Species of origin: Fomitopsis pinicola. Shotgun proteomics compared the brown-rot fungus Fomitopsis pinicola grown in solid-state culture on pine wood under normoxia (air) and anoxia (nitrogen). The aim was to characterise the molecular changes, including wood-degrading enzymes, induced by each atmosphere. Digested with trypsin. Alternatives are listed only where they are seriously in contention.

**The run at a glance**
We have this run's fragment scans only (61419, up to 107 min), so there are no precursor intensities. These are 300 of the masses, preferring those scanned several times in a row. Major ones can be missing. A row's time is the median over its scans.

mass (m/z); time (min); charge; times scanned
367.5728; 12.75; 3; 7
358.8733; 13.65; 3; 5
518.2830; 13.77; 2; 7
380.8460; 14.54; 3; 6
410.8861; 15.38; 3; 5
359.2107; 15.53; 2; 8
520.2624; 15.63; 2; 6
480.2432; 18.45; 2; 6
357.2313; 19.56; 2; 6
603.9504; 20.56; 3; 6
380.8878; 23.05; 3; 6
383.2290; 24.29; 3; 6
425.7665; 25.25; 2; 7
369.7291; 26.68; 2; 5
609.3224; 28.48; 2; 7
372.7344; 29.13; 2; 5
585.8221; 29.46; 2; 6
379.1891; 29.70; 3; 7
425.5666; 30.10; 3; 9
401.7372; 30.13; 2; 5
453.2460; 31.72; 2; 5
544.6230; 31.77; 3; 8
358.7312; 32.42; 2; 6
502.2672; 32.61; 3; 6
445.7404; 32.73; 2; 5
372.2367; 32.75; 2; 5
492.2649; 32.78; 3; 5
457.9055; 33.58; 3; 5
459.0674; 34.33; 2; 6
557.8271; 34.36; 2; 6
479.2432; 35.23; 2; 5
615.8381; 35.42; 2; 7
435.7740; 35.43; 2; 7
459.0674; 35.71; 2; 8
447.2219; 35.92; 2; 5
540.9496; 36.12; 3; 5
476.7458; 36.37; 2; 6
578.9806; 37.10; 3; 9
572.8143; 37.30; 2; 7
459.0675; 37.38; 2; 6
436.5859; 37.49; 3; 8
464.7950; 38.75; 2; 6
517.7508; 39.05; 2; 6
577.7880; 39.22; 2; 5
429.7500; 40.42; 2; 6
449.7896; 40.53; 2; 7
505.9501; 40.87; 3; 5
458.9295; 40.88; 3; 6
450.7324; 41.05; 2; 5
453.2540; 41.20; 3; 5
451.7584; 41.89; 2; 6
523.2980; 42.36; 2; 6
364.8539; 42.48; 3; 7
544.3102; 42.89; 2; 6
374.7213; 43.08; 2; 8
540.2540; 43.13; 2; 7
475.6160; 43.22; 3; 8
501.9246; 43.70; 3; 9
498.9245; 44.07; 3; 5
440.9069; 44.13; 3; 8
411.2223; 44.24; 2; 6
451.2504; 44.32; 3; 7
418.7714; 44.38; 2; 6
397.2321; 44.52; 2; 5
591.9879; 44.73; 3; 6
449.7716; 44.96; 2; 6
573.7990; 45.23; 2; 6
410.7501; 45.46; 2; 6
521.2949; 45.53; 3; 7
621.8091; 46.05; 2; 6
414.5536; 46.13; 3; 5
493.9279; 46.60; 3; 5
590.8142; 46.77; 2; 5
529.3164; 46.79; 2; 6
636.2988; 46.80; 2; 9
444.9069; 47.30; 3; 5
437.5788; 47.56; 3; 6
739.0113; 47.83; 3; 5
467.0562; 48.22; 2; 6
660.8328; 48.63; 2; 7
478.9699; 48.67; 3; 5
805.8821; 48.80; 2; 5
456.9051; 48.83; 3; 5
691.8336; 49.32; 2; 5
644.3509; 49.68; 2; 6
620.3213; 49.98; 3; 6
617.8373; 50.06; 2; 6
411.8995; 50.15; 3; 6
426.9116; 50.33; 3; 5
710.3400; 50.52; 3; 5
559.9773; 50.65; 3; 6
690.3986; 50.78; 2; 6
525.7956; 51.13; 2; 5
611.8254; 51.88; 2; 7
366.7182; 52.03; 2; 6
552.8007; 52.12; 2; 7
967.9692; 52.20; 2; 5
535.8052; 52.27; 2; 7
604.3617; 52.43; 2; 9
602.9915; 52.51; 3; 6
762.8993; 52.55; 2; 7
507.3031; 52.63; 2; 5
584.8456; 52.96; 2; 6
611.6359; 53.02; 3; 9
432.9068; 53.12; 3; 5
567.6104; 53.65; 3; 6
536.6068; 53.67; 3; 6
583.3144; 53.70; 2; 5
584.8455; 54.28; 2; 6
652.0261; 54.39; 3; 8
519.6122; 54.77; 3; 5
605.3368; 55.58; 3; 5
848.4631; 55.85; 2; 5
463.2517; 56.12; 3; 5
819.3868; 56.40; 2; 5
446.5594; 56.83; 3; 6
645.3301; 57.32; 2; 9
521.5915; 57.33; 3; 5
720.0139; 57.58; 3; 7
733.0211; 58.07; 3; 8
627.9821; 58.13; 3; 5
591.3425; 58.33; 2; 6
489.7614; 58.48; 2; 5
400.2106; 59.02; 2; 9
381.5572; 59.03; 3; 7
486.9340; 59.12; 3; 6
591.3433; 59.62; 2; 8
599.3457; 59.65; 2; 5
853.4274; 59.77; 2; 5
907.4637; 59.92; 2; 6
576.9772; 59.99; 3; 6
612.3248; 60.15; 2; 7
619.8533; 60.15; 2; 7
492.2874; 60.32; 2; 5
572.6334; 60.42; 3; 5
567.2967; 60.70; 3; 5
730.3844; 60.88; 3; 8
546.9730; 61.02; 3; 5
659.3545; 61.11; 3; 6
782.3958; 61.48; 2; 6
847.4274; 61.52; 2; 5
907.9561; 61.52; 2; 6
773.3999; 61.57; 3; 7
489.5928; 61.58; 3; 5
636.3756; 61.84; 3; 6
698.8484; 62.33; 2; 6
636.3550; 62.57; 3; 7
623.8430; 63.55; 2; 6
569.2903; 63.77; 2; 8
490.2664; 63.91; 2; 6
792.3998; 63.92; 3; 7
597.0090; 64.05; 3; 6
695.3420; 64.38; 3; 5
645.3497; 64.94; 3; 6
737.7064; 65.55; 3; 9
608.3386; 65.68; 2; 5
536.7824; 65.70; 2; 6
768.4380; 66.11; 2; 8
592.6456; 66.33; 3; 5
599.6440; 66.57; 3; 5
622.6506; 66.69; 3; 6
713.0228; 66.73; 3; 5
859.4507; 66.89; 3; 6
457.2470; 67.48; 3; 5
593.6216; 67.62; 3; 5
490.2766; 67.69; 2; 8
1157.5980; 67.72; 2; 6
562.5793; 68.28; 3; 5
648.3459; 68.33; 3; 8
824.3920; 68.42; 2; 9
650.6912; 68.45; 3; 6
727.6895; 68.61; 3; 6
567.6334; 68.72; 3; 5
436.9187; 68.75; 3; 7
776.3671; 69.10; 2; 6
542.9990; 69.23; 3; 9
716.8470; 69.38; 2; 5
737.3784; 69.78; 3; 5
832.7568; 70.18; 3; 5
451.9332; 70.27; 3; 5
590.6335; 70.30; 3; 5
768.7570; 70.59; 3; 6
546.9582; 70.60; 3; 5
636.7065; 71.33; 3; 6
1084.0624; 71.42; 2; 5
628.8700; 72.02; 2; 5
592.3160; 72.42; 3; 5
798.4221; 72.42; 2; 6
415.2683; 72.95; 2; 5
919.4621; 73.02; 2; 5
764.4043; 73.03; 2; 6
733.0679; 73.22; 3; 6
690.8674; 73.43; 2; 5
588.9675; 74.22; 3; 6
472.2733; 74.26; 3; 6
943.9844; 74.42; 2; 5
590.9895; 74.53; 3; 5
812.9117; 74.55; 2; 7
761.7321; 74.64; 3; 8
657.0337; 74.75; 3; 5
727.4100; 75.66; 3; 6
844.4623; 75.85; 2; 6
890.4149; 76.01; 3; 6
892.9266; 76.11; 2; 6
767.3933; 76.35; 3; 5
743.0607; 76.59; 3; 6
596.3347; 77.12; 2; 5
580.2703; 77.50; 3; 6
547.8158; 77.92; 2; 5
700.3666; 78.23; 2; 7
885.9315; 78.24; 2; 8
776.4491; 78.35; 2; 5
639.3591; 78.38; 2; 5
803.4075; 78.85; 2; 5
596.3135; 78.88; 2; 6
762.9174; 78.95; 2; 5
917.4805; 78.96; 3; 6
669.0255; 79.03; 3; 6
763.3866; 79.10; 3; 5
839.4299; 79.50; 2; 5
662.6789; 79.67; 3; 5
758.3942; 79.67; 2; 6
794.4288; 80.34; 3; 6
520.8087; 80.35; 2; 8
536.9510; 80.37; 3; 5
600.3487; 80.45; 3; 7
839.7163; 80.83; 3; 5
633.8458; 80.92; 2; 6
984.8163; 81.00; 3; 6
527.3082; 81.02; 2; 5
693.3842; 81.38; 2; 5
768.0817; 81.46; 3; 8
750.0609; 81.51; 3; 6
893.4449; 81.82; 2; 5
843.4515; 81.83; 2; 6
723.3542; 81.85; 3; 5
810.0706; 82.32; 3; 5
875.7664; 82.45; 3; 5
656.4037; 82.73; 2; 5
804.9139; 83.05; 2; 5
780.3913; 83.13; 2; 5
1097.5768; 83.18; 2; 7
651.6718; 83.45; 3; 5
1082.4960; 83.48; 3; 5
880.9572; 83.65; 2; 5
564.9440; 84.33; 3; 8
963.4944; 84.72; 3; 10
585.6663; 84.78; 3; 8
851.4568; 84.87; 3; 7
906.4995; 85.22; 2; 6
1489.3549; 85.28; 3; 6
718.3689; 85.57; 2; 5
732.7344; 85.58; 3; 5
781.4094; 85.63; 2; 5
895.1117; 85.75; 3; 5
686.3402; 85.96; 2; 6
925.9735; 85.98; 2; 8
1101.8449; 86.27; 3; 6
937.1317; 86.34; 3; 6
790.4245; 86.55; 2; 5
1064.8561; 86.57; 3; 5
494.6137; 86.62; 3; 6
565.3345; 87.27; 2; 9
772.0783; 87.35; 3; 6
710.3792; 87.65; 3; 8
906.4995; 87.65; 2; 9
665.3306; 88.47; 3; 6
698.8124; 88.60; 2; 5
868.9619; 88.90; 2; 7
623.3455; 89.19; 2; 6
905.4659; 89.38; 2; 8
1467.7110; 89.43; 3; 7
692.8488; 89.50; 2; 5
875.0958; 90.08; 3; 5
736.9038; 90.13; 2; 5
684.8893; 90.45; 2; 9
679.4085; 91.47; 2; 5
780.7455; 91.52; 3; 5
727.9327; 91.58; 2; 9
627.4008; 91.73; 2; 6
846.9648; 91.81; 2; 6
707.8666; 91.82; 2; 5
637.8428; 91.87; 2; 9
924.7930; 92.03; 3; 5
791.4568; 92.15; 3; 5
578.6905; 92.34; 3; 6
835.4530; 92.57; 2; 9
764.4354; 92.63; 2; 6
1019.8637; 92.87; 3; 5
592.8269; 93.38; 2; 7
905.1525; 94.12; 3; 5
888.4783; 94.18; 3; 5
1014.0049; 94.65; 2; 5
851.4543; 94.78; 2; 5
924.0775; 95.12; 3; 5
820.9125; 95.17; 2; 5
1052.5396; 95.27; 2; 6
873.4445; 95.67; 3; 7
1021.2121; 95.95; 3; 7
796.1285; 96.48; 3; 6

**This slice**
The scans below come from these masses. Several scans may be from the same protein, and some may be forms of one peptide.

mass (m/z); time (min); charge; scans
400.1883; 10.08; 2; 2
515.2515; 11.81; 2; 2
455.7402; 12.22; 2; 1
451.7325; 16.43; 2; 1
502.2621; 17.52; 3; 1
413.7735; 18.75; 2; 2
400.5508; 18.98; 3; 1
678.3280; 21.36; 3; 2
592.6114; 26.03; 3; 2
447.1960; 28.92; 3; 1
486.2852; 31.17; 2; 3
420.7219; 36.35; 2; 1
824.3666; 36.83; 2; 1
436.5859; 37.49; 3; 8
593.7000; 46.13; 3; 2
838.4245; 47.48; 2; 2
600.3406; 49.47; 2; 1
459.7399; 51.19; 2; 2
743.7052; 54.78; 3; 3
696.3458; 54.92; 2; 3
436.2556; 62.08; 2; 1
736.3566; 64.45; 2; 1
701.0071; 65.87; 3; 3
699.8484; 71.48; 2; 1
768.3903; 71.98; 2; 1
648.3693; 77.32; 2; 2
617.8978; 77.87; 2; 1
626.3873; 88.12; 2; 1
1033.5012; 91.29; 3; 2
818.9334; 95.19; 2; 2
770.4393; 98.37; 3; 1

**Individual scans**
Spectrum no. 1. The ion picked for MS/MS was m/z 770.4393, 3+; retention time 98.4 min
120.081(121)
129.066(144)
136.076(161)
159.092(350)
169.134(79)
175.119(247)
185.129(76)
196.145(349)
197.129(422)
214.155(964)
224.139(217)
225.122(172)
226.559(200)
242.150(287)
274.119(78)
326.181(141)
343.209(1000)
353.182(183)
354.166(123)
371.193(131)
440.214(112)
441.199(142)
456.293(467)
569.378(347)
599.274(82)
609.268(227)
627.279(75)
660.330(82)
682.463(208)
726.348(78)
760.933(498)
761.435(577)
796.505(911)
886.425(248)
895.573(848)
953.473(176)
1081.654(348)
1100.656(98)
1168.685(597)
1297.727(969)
Hits:
1. FLNLVRPFLPILPEVSSPDR - tentative, 60%
Annotation: 175.12 [y1]; 660.33 [y6]; 886.43 [y8]; 1100.66 [b9]; 120.08 [F immonium]
Likely co-fragmented peptide: QIESWVNLLLPAR (2+, m/z 769.94): 242.15 [b2]; 343.21 [y3]; 371.19 [b3]; 456.29 [y4]; 569.38 [y5]; 682.46 [y6]; 796.51 [y7]; 895.57 [y8]; 1081.65 [y9]; 1168.69 [y10]; 1297.73 [y11]

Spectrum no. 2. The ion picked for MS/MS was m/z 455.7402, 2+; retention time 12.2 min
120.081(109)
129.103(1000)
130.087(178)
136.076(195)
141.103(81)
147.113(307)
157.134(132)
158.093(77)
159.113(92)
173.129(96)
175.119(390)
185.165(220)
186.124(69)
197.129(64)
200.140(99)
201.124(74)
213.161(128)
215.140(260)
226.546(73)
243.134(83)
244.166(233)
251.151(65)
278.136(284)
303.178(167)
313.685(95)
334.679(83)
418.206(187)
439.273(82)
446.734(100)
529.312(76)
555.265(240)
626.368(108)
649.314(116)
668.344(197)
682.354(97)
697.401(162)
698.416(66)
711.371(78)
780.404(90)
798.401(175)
Hits:
1. EIIHDAGR - confident, 98%
Annotation: 175.12 [y1]; 303.18 [y3]; 418.21 [y4]; 555.27 [y5]; 278.14 [y5++]; 668.34 [y6]; 334.68 [y6++]; 243.13 [b2]; 158.09 [y1-NH3]; 215.14 [a2]; 446.73 [precursor-H2O++]

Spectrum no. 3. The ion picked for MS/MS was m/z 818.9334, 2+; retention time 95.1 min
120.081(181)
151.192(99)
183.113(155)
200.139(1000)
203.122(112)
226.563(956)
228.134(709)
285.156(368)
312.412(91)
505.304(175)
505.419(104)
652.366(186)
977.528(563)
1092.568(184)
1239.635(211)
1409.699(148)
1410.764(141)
Hits: no reliable match

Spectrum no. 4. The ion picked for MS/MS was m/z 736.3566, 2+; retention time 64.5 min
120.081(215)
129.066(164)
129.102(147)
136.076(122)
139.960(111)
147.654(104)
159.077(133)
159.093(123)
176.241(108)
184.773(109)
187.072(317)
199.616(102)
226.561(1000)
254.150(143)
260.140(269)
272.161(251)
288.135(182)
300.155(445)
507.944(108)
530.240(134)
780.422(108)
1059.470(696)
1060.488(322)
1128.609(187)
Hits:
1. EGIIPAWEDEANK - fairly confident, 90%
Annotation: 1059.47 [y9]; 530.24 [y9++]; 187.07 [b2]; 300.16 [b3]; 129.10 [y1-H2O]; 159.08 [a2]; 272.16 [a3]; 159.09 [W immonium]

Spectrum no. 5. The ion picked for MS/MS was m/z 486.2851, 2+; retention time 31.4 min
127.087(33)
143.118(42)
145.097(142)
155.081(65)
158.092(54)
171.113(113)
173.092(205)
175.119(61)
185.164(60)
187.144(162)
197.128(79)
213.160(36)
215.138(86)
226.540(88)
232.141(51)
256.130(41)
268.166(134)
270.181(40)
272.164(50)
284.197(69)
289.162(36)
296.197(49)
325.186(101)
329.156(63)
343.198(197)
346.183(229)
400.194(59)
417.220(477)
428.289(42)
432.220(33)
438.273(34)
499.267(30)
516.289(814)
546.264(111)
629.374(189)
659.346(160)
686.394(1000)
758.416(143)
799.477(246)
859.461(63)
Hits:
1. ATIGIVAGGGR - confident, 99%
Annotation: 175.12 [y1]; 232.14 [y2]; 289.16 [y3]; 346.18 [y4]; 417.22 [y5]; 516.29 [y6]; 629.37 [y7]; 686.39 [y8]; 799.48 [y9]; 173.09 [b2]; 343.20 [b4]; 158.09 [y1-NH3]; 329.16 [y4-NH3]; 400.19 [y5-NH3]; 499.27 [y6-NH3]; 155.08 [b2-H2O]; 268.17 [b3-H2O]; 325.19 [b4-H2O]; 438.27 [b5-H2O]; 145.10 [a2]; 143.12 [int IG-CO]; 171.11 [int IG]; 185.16 [int IV-CO]; 213.16 [int IV]; 270.18 [int GIV]; 284.20 [int IGI]
Likely co-fragmented peptide: LTVLNAEGR (2+, m/z 486.78): 215.14 [b2]; 432.22 [y4]; 546.26 [y5]; 659.35 [y6]; 758.42 [y7]; 859.46 [y8]

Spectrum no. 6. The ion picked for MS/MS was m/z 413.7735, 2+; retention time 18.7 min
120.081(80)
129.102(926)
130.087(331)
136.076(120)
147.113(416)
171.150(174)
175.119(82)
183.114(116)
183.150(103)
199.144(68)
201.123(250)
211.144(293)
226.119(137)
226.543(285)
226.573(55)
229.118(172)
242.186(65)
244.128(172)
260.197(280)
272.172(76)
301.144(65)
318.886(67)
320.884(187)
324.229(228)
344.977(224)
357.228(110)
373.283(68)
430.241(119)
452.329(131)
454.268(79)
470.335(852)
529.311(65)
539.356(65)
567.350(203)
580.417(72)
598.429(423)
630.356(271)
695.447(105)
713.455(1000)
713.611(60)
Hits:
1. IDKPLLK - fairly confident, 95%
Annotation: 147.11 [y1]; 260.20 [y2]; 373.28 [y3]; 470.34 [y4]; 598.43 [y5]; 713.46 [y6]; 357.23 [y6++]; 229.12 [b2]; 454.27 [b4]; 567.35 [b5]; 129.10 [y1-H2O]; 130.09 [y1-NH3]; 242.19 [y2-H2O]; 695.45 [y6-H2O]; 201.12 [a2]; 539.36 [a5]; 183.15 [int PL-CO]; 211.14 [int PL]; 244.13 [int DK]; 324.23 [int PLL]

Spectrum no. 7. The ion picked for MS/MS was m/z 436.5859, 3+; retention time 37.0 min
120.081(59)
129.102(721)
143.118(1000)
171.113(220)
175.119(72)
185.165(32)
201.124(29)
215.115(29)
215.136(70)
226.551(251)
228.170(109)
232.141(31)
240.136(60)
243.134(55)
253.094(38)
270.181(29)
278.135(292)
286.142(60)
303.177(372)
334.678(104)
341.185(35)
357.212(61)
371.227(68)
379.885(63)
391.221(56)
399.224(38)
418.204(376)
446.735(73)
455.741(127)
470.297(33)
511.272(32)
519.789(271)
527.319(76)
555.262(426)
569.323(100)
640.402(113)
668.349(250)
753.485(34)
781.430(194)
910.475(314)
Against scan 2, the neutral mass is about 397.27 Da heavier. The peaks in common include that scan's y1, y3, y4, y5, y5++, y6 and y6++. Shifted by that mass: that scan's b2 to 640.40 (b6 here).
Hits:
1. GIVKEIIHDAGR - confident, 99%
Annotation: 175.12 [y1]; 232.14 [y2]; 303.18 [y3]; 418.20 [y4]; 555.26 [y5]; 278.14 [y5++]; 668.35 [y6]; 334.68 [y6++]; 781.43 [y7]; 391.22 [y7++]; 910.48 [y8]; 455.74 [y8++]; 519.79 [y9++]; 569.32 [y10++]; 379.89 [y10+++]; 171.11 [b2]; 270.18 [b3]; 527.32 [b5]; 640.40 [b6]; 753.49 [b7]; 215.12 [y2-NH3]; 446.74 [y8-H2O++]; 511.27 [y9-NH3++]; 143.12 [a2]; 228.17 [int VK]; 243.13 [int EI]; 253.09 [int HD]; 357.21 [int VKE]; 371.23 [int KEI]; 470.30 [int IVKE]

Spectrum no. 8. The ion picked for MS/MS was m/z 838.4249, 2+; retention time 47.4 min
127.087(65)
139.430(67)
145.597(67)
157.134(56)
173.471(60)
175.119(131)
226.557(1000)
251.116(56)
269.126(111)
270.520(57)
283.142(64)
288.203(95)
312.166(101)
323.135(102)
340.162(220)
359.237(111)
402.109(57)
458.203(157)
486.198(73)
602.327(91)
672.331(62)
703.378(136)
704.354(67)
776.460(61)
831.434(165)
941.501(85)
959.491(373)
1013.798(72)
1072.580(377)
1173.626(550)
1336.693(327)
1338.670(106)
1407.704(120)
Hits:
1. GPNPHTIQQTQDALR - fairly confident, 90%
Annotation: 175.12 [y1]; 288.20 [y2]; 359.24 [y3]; 602.33 [y5]; 703.38 [y6]; 831.43 [y7]; 959.49 [y8]; 1072.58 [y9]; 1173.63 [y10]; 269.13 [b3]; 251.12 [b3-H2O]; 127.09 [a2]

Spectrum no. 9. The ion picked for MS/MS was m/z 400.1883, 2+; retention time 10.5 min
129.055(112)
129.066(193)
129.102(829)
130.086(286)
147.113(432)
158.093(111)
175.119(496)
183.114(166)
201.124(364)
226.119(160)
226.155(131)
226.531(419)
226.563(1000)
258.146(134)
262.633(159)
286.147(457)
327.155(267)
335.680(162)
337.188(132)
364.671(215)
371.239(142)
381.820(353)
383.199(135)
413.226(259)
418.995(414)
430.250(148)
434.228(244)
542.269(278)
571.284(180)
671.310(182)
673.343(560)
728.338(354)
Hits:
1. AGEETHR - confident, 99%
Annotation: 175.12 [y1]; 413.23 [y3]; 542.27 [y4]; 671.31 [y5]; 728.34 [y6]; 364.67 [y6++]; 129.07 [b2]; 158.09 [y1-NH3]; 262.63 [y4-H2O++]; 327.16 [y5-H2O++]

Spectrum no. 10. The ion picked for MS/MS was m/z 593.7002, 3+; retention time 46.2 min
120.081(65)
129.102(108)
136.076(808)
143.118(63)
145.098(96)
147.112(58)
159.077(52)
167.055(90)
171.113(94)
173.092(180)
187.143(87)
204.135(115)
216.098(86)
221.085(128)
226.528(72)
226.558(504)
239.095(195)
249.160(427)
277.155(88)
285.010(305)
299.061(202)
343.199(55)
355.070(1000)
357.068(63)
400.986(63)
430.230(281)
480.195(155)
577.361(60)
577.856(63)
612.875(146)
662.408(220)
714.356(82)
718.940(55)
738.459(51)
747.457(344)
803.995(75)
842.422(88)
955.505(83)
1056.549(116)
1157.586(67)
Hits:
1. ATIGIVAGGGRIDKPLLK - fairly confident, 90%
Annotation: 147.11 [y1]; 187.14 [y3++]; 577.36 [y11++]; 612.88 [y12++]; 662.41 [y13++]; 718.94 [y14++]; 747.46 [y15++]; 804.00 [y16++]; 173.09 [b2]; 343.20 [b4]; 129.10 [y1-H2O]; 738.46 [y15-H2O++]; 145.10 [a2]
Likely co-fragmented peptide: YLTGGETTLQFHPEGK (3+, m/z 593.30): 204.14 [y2]; 277.16 [b2]; 430.23 [y4]; 714.36 [y6]; 1056.55 [y9]; 1157.59 [y10]

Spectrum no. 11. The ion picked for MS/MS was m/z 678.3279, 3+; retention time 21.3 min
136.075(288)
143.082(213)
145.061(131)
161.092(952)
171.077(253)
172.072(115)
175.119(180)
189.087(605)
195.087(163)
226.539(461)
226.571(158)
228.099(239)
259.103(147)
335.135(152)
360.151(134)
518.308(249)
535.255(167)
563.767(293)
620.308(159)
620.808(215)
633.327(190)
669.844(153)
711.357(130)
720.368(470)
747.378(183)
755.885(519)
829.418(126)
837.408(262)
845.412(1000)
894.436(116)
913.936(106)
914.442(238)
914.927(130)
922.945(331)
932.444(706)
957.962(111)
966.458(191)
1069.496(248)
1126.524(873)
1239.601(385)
Hits:
1. TSGNYATVIGHSPDDNKTR - confident, 99%
Annotation: 175.12 [y1]; 518.31 [y4]; 633.33 [y5]; 845.41 [y7]; 932.44 [y8]; 1069.50 [y9]; 535.26 [y9++]; 1126.52 [y10]; 563.77 [y10++]; 1239.60 [y11]; 620.31 [y11++]; 669.84 [y12++]; 720.37 [y13++]; 755.89 [y14++]; 837.41 [y15++]; 894.44 [y16++]; 922.95 [y17++]; 966.46 [y18++]; 189.09 [b2]; 360.15 [b4]; 914.44 [y8-H2O]; 711.36 [y13-H2O++]; 747.38 [y14-NH3++]; 913.94 [y17-H2O++]; 957.96 [y18-NH3++]; 171.08 [b2-H2O]; 228.10 [b3-H2O]; 161.09 [a2]; 145.06 [int SG]; 172.07 [int GN]; 195.09 [int GH]; 259.10 [int SGN]; 335.14 [int GNY]; 136.08 [Y immonium]; 620.81 [y11++ isotope]

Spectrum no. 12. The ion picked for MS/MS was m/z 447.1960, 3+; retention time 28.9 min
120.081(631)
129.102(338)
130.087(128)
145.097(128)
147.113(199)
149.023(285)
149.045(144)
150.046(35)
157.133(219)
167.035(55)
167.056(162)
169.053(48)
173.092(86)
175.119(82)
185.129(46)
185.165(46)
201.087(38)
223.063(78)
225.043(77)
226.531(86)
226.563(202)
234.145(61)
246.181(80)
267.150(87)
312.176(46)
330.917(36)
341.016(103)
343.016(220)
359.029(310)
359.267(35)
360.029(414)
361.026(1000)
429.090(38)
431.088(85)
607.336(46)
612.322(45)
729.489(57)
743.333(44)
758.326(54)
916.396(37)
Hits:
1. FFEGTGEEMHR - fairly confident, 90%
Annotation: 175.12 [y1]; 312.18 [y2]; 758.33 [y6]; 916.40 [y8]; 267.15 [a2]; 120.08 [F immonium]

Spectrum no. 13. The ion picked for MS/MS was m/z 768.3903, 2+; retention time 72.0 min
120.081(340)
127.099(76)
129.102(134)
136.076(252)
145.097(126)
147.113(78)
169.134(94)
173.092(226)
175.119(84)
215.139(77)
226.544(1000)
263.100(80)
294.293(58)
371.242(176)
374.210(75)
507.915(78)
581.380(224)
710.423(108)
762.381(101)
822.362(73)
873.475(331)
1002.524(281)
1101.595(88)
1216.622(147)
Hits:
1. TAFDVEYEPIPVR - confident, 99%
Annotation: 175.12 [y1]; 371.24 [y3]; 581.38 [y5]; 710.42 [y6]; 873.48 [y7]; 1002.52 [y8]; 1101.60 [y9]; 1216.62 [y10]; 173.09 [b2]; 145.10 [a2]; 120.08 [F immonium]; 136.08 [Y immonium]

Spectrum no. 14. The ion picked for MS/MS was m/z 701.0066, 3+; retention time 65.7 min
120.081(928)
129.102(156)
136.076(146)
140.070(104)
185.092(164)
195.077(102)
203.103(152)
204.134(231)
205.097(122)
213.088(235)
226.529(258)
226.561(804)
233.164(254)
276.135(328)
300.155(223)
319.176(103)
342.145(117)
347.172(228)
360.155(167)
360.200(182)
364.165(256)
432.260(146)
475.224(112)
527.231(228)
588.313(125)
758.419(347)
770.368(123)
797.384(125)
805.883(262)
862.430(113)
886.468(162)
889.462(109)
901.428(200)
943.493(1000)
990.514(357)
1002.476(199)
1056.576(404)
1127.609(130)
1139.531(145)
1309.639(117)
Hits:
1. ETFIATEGLHTGAFVYC[Carbamidomethyl]GK - confident, 99%
Annotation: 204.13 [y2]; 364.17 [y3]; 527.23 [y4]; 901.43 [y8]; 1002.48 [y9]; 1139.53 [y10]; 1309.64 [y12]; 770.37 [y14++]; 805.88 [y15++]; 862.43 [y16++]; 129.10 [y1-H2O]; 797.38 [y15-NH3++]; 213.09 [b2-H2O]; 360.16 [b3-H2O]; 203.10 [a2]; 276.14 [int GAF]; 300.16 [int EGL]; 120.08 [F immonium]; 136.08 [Y immonium]

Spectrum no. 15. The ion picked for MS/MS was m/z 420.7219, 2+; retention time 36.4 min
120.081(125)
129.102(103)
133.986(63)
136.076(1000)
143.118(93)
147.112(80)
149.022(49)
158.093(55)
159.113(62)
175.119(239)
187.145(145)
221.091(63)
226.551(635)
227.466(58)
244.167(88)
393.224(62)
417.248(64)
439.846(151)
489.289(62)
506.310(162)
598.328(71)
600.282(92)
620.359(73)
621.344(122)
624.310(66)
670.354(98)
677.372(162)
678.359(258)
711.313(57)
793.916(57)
Hits:
1. YGNLAFR - confident, 99%
Annotation: 175.12 [y1]; 393.22 [y3]; 506.31 [y4]; 620.36 [y5]; 677.37 [y6]; 221.09 [b2]; 158.09 [y1-NH3]; 489.29 [y4-NH3]; 120.08 [F immonium]; 136.08 [Y immonium]

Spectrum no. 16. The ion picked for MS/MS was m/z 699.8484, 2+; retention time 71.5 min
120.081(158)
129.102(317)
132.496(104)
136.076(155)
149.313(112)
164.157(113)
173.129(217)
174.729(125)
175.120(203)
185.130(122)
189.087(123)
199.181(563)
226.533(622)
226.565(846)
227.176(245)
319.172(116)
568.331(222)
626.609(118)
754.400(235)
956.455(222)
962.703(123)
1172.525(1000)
Hits:
1. ILSESDADFFVR - fairly confident, 90%
Annotation: 175.12 [y1]; 568.33 [y4]; 754.40 [y6]; 956.46 [y8]; 1172.53 [y10]; 227.18 [b2]; 199.18 [a2]; 120.08 [F immonium]

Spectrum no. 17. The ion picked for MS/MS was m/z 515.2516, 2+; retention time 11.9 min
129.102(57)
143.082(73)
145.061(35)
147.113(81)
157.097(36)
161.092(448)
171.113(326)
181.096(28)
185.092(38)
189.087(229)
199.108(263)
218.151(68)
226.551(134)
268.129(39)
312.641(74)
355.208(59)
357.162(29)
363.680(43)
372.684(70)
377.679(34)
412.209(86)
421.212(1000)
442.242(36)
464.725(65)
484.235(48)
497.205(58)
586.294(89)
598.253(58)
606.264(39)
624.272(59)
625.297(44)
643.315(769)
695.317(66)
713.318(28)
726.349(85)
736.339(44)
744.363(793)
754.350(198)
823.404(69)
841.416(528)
Hits:
1. TSPTGGSSHAK - confident, 99%
Annotation: 147.11 [y1]; 218.15 [y2]; 355.21 [y3]; 442.24 [y4]; 586.29 [y6]; 643.32 [y7]; 744.36 [y8]; 372.68 [y8++]; 841.42 [y9]; 421.21 [y9++]; 464.73 [y10++]; 189.09 [b2]; 129.10 [y1-H2O]; 726.35 [y8-H2O]; 363.68 [y8-H2O++]; 823.40 [y9-H2O]; 412.21 [y9-H2O++]; 268.13 [b3-H2O]; 161.09 [a2]; 145.06 [int GS]; 157.10 [int SP-CO]; 171.11 [int PT-CO]; 181.10 [int PT-H2O]; 185.09 [int SP]; 199.11 [int PT]

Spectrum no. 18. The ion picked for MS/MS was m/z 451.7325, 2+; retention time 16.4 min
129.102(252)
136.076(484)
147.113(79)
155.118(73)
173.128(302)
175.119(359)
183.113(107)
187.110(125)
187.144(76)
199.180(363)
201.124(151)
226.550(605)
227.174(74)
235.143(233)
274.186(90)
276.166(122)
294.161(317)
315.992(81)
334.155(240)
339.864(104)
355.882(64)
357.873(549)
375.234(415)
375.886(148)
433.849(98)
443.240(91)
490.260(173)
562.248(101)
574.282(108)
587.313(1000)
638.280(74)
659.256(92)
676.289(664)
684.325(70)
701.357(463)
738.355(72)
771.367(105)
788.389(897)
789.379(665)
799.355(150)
Hits:
1. ILNEEER - fairly confident, 95%
Annotation: 175.12 [y1]; 562.25 [y4]; 676.29 [y5]; 789.38 [y6]; 227.17 [b2]; 659.26 [y5-NH3]; 771.37 [y6-H2O]; 199.18 [a2]
Likely co-fragmented peptide: ISNPDVTR (2+, m/z 451.24): 201.12 [b2]; 276.17 [y2]; 375.23 [y3]; 490.26 [y4]; 587.31 [y5]; 701.36 [y6]; 788.39 [y7]

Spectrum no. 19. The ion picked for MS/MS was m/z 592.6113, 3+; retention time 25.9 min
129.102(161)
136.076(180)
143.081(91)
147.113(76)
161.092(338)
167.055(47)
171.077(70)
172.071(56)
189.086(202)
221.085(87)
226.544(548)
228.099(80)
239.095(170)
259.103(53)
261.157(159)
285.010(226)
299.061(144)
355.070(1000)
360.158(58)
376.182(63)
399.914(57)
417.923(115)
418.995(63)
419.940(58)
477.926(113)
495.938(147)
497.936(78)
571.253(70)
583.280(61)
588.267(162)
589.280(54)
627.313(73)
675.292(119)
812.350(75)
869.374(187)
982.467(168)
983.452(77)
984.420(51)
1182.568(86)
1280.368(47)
Against scan 11, the neutral mass is about 257.15 Da lighter. Shared peaks include scan 11's b2 and b4. Shifted by that mass: scan 11's y4 to 261.16 (y2 here), y5 to 376.18 (y3 here), y7 to 588.27 (y5 here), y8 to 675.29 (y6 here), y9 to 812.35 (y7 here).
Hits:
1. TSGNYATVIGHSPDDNK - confident, 99%
Annotation: 147.11 [y1]; 261.16 [y2]; 376.18 [y3]; 588.27 [y5]; 675.29 [y6]; 812.35 [y7]; 869.37 [y8]; 982.47 [y9]; 1182.57 [y11]; 627.31 [y12++]; 189.09 [b2]; 360.16 [b4]; 129.10 [y1-H2O]; 583.28 [y11-NH3++]; 171.08 [b2-H2O]; 228.10 [b3-H2O]; 161.09 [a2]; 259.10 [int SGN]; 136.08 [Y immonium]

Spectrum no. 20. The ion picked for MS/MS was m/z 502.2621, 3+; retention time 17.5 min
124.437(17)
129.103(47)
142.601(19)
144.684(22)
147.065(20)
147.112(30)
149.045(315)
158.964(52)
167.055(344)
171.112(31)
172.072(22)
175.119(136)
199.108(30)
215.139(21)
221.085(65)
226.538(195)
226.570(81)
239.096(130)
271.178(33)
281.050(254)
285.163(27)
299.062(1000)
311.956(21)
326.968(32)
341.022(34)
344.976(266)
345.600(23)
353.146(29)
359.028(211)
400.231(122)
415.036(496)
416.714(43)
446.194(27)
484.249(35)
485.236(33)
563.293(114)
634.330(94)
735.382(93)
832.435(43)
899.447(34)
Hits: no peptide assigned
Seems to contain ions of: NGPTAYPGAR (2+, m/z 502.25): 172.07 [b2]; 175.12 [y1]; 400.23 [y4]; 563.29 [y5]; 634.33 [y6]; 735.38 [y7]; 832.44 [y8]

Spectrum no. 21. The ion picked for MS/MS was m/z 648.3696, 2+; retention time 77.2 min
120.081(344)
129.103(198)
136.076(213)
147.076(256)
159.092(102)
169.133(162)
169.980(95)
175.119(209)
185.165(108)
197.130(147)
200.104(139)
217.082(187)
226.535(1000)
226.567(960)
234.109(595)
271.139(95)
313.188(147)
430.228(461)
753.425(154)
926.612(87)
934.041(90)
Hits:
1. AQLAVGNVLPVSQ - confident, 99%
Annotation: 147.08 [y1]; 234.11 [y2]; 430.23 [y4]; 200.10 [b2]; 313.19 [b3]; 753.43 [b8]; 217.08 [y2-NH3]; 271.14 [int VGN]

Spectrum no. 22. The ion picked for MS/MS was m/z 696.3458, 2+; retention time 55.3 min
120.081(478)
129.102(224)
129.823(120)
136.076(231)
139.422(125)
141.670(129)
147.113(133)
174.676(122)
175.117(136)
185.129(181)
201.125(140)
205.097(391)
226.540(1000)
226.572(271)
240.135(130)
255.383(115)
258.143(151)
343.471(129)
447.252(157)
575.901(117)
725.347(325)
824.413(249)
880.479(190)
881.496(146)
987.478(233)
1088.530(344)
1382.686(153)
Hits:
1. FGVTYVDYATQK - confident, 99%
Annotation: 147.11 [y1]; 447.25 [y4]; 725.35 [y6]; 824.41 [y7]; 987.48 [y8]; 1088.53 [y9]; 205.10 [b2]; 129.10 [y1-H2O]; 258.14 [y2-NH3]; 201.13 [int VT]; 120.08 [F immonium]; 136.08 [Y immonium]

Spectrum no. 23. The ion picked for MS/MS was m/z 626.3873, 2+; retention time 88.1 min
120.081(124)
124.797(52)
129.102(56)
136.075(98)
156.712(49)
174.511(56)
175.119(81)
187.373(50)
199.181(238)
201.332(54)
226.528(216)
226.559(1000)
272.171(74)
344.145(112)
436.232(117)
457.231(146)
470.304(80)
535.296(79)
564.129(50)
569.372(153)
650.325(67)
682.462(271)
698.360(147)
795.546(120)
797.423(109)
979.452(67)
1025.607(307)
Hits:
1. ILDDILVVVPR - confident, 99%
Annotation: 175.12 [y1]; 272.17 [y2]; 470.30 [y4]; 569.37 [y5]; 682.46 [y6]; 795.55 [y7]; 1025.61 [y9]; 457.23 [b4]; 199.18 [a2]; 344.15 [int LDD]
Likely co-fragmented peptide: EGHAAALVDDVVYVFGGR (3+, m/z 625.65): 436.23 [y4]; 535.30 [y5]; 650.33 [b7]; 698.36 [y6]; 979.45 [b10]

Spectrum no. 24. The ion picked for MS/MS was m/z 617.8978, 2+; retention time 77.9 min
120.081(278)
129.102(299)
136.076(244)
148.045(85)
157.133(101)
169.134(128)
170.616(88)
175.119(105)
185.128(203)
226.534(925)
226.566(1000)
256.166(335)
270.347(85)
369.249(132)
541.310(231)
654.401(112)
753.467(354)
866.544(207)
Hits:
1. ALALIVIPATPR - confident, 99%
Annotation: 175.12 [y1]; 541.31 [y5]; 654.40 [y6]; 753.47 [y7]; 866.54 [y8]; 185.13 [b2]; 256.17 [b3]; 369.25 [b4]; 157.13 [a2]

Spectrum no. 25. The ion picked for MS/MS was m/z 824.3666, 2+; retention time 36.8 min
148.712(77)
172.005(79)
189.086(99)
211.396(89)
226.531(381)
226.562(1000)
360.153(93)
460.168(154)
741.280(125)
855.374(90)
Compared with scan 19, the neutral mass is about 128.09 Da lighter. The peaks in common include scan 19's b2 and b4. Shifted by that mass: scan 19's y5 to 460.17 (y4 here), y8 to 741.28 (y7 here).
Hits:
1. TSGNYATVIGHSPDDN - fairly confident, 90%
Annotation: 460.17 [y4]; 741.28 [y7]; 189.09 [b2]; 360.15 [b4]

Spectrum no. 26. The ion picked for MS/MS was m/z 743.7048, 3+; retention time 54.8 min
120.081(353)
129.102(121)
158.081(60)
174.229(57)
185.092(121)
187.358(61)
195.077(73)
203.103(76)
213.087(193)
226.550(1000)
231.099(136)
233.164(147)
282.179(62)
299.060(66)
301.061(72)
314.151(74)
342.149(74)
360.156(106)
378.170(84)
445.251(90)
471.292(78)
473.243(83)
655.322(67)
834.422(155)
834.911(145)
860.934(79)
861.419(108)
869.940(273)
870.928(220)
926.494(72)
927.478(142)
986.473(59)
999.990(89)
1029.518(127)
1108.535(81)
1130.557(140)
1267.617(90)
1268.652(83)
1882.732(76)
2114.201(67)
Against scan 14, this peptide measures about 128.09 Da heavier. Moved by the same mass, divided by the ion's charge: scan 14's y4 to 655.32 (y5 here), y8 to 1029.52 (y9 here), y9 to 1130.56 (y10 here), y10 to 1267.62 (y11 here), y14++ to 834.42 (y15++ here).
Hits:
1. ETFIATEGLHTGAFVYC[Carbamidomethyl]GKK - fairly confident, 90%
Annotation: 655.32 [y5]; 1029.52 [y9]; 1130.56 [y10]; 1267.62 [y11]; 834.42 [y15++]; 869.94 [y16++]; 999.99 [y18++]; 231.10 [b2]; 378.17 [b3]; 129.10 [y1-H2O]; 860.93 [y16-H2O++]; 861.42 [y16-NH3++]; 213.09 [b2-H2O]; 360.16 [b3-H2O]; 473.24 [b4-H2O]; 203.10 [a2]; 120.08 [F immonium]

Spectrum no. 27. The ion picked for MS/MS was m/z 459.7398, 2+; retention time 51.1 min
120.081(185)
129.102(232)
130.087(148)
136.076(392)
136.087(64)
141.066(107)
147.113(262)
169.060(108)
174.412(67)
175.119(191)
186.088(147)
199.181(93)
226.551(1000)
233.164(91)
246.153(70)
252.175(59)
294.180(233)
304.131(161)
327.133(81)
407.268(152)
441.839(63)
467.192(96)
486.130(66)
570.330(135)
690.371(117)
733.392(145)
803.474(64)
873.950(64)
Hits:
1. ANYYLFK - confident, 99%
Annotation: 147.11 [y1]; 294.18 [y2]; 407.27 [y3]; 570.33 [y4]; 733.39 [y5]; 186.09 [b2]; 129.10 [y1-H2O]; 130.09 [y1-NH3]; 169.06 [b2-NH3]; 327.13 [int YY]; 120.08 [F immonium]; 136.08 [Y immonium]

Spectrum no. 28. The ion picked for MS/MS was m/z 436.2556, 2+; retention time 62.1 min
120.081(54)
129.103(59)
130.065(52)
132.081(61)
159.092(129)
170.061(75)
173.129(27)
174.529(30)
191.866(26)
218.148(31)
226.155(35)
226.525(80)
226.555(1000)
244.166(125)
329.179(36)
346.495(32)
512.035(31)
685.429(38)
Hits:
1. WSIQLPK - tentative, 55%
Annotation: 244.17 [y2]; 685.43 [y6]; 129.10 [y1-H2O]; 226.16 [y2-H2O]; 159.09 [W immonium]

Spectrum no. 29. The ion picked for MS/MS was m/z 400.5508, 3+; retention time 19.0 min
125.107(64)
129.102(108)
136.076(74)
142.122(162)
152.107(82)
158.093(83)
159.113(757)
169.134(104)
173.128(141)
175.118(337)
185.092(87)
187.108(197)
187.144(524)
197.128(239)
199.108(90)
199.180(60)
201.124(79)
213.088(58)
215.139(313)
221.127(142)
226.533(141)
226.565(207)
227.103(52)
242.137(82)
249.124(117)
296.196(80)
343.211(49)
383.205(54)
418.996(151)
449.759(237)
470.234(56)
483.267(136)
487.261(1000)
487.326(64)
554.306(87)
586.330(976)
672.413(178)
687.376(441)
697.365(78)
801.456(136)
Hits:
1. SVDPENAALKR - confident, 99%
Annotation: 175.12 [y1]; 672.41 [y6]; 801.46 [y7]; 449.76 [y8++]; 187.11 [b2]; 158.09 [y1-NH3]; 159.11 [a2]

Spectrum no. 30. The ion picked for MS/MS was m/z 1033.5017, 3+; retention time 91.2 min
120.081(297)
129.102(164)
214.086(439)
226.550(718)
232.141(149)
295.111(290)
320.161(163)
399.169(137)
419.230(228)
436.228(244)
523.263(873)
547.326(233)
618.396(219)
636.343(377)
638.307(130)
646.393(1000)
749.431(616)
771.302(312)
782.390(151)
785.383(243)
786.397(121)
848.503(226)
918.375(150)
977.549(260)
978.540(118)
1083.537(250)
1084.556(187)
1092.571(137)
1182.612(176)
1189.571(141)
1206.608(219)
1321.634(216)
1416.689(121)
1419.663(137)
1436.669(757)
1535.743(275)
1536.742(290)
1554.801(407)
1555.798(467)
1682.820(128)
Hits:
1. KVTAFVPNDGC[Carbamidomethyl]LNFVDDNDEVLISGFGR - confident, 99%
Annotation: 232.14 [y2]; 436.23 [y4]; 523.26 [y5]; 636.34 [y6]; 749.43 [y7]; 848.50 [y8]; 977.55 [y9]; 1092.57 [y10]; 1206.61 [y11]; 1321.63 [y12]; 1436.67 [y13]; 1535.74 [y14]; 1682.82 [y15]; 547.33 [b5]; 646.39 [b6]; 1189.57 [b11]; 1416.69 [b13]; 782.39 [b14++]; 1419.66 [y13-NH3]; 618.40 [a6]; 320.16 [int TAF]; 419.23 [int VTAF]; 120.08 [F immonium]; 1536.74 [y14 isotope]

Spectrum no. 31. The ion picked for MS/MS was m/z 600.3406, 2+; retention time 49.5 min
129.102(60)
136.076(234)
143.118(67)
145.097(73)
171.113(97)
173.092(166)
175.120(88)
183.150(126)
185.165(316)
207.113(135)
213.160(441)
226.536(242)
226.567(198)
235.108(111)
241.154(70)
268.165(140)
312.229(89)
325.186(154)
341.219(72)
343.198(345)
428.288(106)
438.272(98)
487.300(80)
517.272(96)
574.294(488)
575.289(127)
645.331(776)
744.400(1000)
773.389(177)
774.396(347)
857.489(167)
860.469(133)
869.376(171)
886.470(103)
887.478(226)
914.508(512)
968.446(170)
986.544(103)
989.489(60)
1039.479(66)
Compared with scan 5, this peptide measures about 228.11 Da heavier. Shared peaks include that scan's b2 and b4. Moved by the same mass: scan 5's y3 to 517.27 (y5 here), y4 to 574.29 (y6 here), y5 to 645.33 (y7 here), y6 to 744.40 (y8 here), y7 to 857.49 (y9 here).
Hits:
1. ATIGIVAGGGRID - confident, 99%
Annotation: 517.27 [y5]; 574.29 [y6]; 645.33 [y7]; 744.40 [y8]; 857.49 [y9]; 914.51 [y10]; 173.09 [b2]; 343.20 [b4]; 268.17 [b3-H2O]; 325.19 [b4-H2O]; 438.27 [b5-H2O]; 145.10 [a2]; 143.12 [int IG-CO]; 171.11 [int IG]; 185.17 [int IV-CO]; 213.16 [int IV]; 341.22 [int GIVA]

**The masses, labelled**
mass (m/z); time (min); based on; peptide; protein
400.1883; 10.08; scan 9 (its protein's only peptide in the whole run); AGEETHR; Phosphoglycerate mutase-like protein (S8E9J0) (rests on one peptide)
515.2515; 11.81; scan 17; TSPTGGSSHAK; 40S ribosomal protein S23 (A0A165SCQ0)
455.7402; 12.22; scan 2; EIIHDAGR; Uncharacterized protein (S8EF56)
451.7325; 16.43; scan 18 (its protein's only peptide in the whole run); ILNEEER; Major facilitator superfamily (MFS) profile domain-containing protein (S8E799) (rests on one peptide)
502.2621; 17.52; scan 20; unknown; -
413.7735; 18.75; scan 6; IDKPLLK; Uncharacterized protein (S8EF56)
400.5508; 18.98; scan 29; SVDPENAALKR; hydroxyacylglutathione hydrolase (S8FXU4)
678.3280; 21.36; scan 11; TSGNYATVIGHSPDDNKTR; Uncharacterized protein (S8EF56)
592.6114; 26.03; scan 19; TSGNYATVIGHSPDDNK; Uncharacterized protein (S8EF56)
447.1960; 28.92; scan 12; FFEGTGEEMHR; hydroxyacylglutathione hydrolase (S8FXU4)
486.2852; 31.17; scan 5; ATIGIVAGGGR; Uncharacterized protein (S8EF56)
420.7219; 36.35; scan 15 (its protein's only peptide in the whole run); YGNLAFR; Serine/threonine-protein phosphatase 2A activator (A0A165THM8) (rests on one peptide)
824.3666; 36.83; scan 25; TSGNYATVIGHSPDDN; Uncharacterized protein (S8EF56)
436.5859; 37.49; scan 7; GIVKEIIHDAGR; Uncharacterized protein (S8EF56)
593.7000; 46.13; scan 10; ATIGIVAGGGRIDKPLLK; Uncharacterized protein (S8EF56)
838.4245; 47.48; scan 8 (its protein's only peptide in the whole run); GPNPHTIQQTQDALR; T-complex protein 1 subunit zeta (A0A165NMP3) (rests on one peptide)
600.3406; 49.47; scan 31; ATIGIVAGGGRID; Uncharacterized protein (S8EF56)
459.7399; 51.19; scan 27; ANYYLFK; Eukaryotic translation initiation factor 4E (A0A165UNQ4)
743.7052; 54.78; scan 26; ETFIATEGLHTGAFVYC[Carbamidomethyl]GKK; Uncharacterized protein (S8EF56)
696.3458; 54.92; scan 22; FGVTYVDYATQK; beta-glucosidase (S8E1Z4)
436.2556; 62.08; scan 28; WSIQLPK (uncertain); Eukaryotic translation initiation factor 4E (A0A165UNQ4), if the peptide is right
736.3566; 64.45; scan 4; EGIIPAWEDEANK; Eukaryotic translation initiation factor 4E (A0A165UNQ4)
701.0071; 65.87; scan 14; ETFIATEGLHTGAFVYC[Carbamidomethyl]GK; Uncharacterized protein (S8EF56)
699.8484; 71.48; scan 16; ILSESDADFFVR; GST N-terminal domain-containing protein (S8E1V7)
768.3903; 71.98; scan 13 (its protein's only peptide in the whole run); TAFDVEYEPIPVR; PHD-type domain-containing protein (S8FIB8) (rests on one peptide)
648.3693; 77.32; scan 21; AQLAVGNVLPVSQ; Uncharacterized protein (S8EF56)
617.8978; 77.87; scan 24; ALALIVIPATPR; GST N-terminal domain-containing protein (S8E1V7)
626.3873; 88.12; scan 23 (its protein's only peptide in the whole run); ILDDILVVVPR; Protein MON2 homolog (A0A165MYG0) (rests on one peptide)
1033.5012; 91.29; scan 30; KVTAFVPNDGC[Carbamidomethyl]LNFVDDNDEVLISGFGR; 40S ribosomal protein S23 (A0A165SCQ0)
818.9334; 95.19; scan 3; unknown; -
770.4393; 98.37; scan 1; FLNLVRPFLPILPEVSSPDR (uncertain); Translocon Sec61/SecY plug domain-containing protein (S8FVH0), if the peptide is right

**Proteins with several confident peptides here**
- Scans 2, 5, 6, 7, 10, 11, 14, 19, 21, 25, 26 and 31: 12 peptides of Uncharacterized protein (FOMPIDRAFT_1047141, S8EF56, Fomitopsis schrenkii). These scans cover residues 42-53, 73-105, 128-146 and 163-180 of its 254 residues.
- Scans 4 and 27: 2 peptides of Eukaryotic translation initiation factor 4E (DAEQUDRAFT_807421, A0A165UNQ4, Daedalea quercina). These scans cover residues 139-158 of its 292 residues. Scan 28 may belong here too.
- Scans 12 and 29: 2 peptides of hydroxyacylglutathione hydrolase (FOMPIDRAFT_1026827, S8FXU4, Fomitopsis schrenkii). These scans cover residues 144-154 and 184-194 of its 253 residues.
- Scans 16 and 24: 2 peptides of GST N-terminal domain-containing protein (FOMPIDRAFT_48283, S8E1V7, Fomitopsis schrenkii). These scans cover residues 124-147 of its 256 residues.
- Scans 17 and 30: 2 peptides of 40S ribosomal protein S23 (DAEQUDRAFT_723897, A0A165SCQ0, Daedalea quercina). These scans cover residues 40-50 and 82-109 of its 145 residues.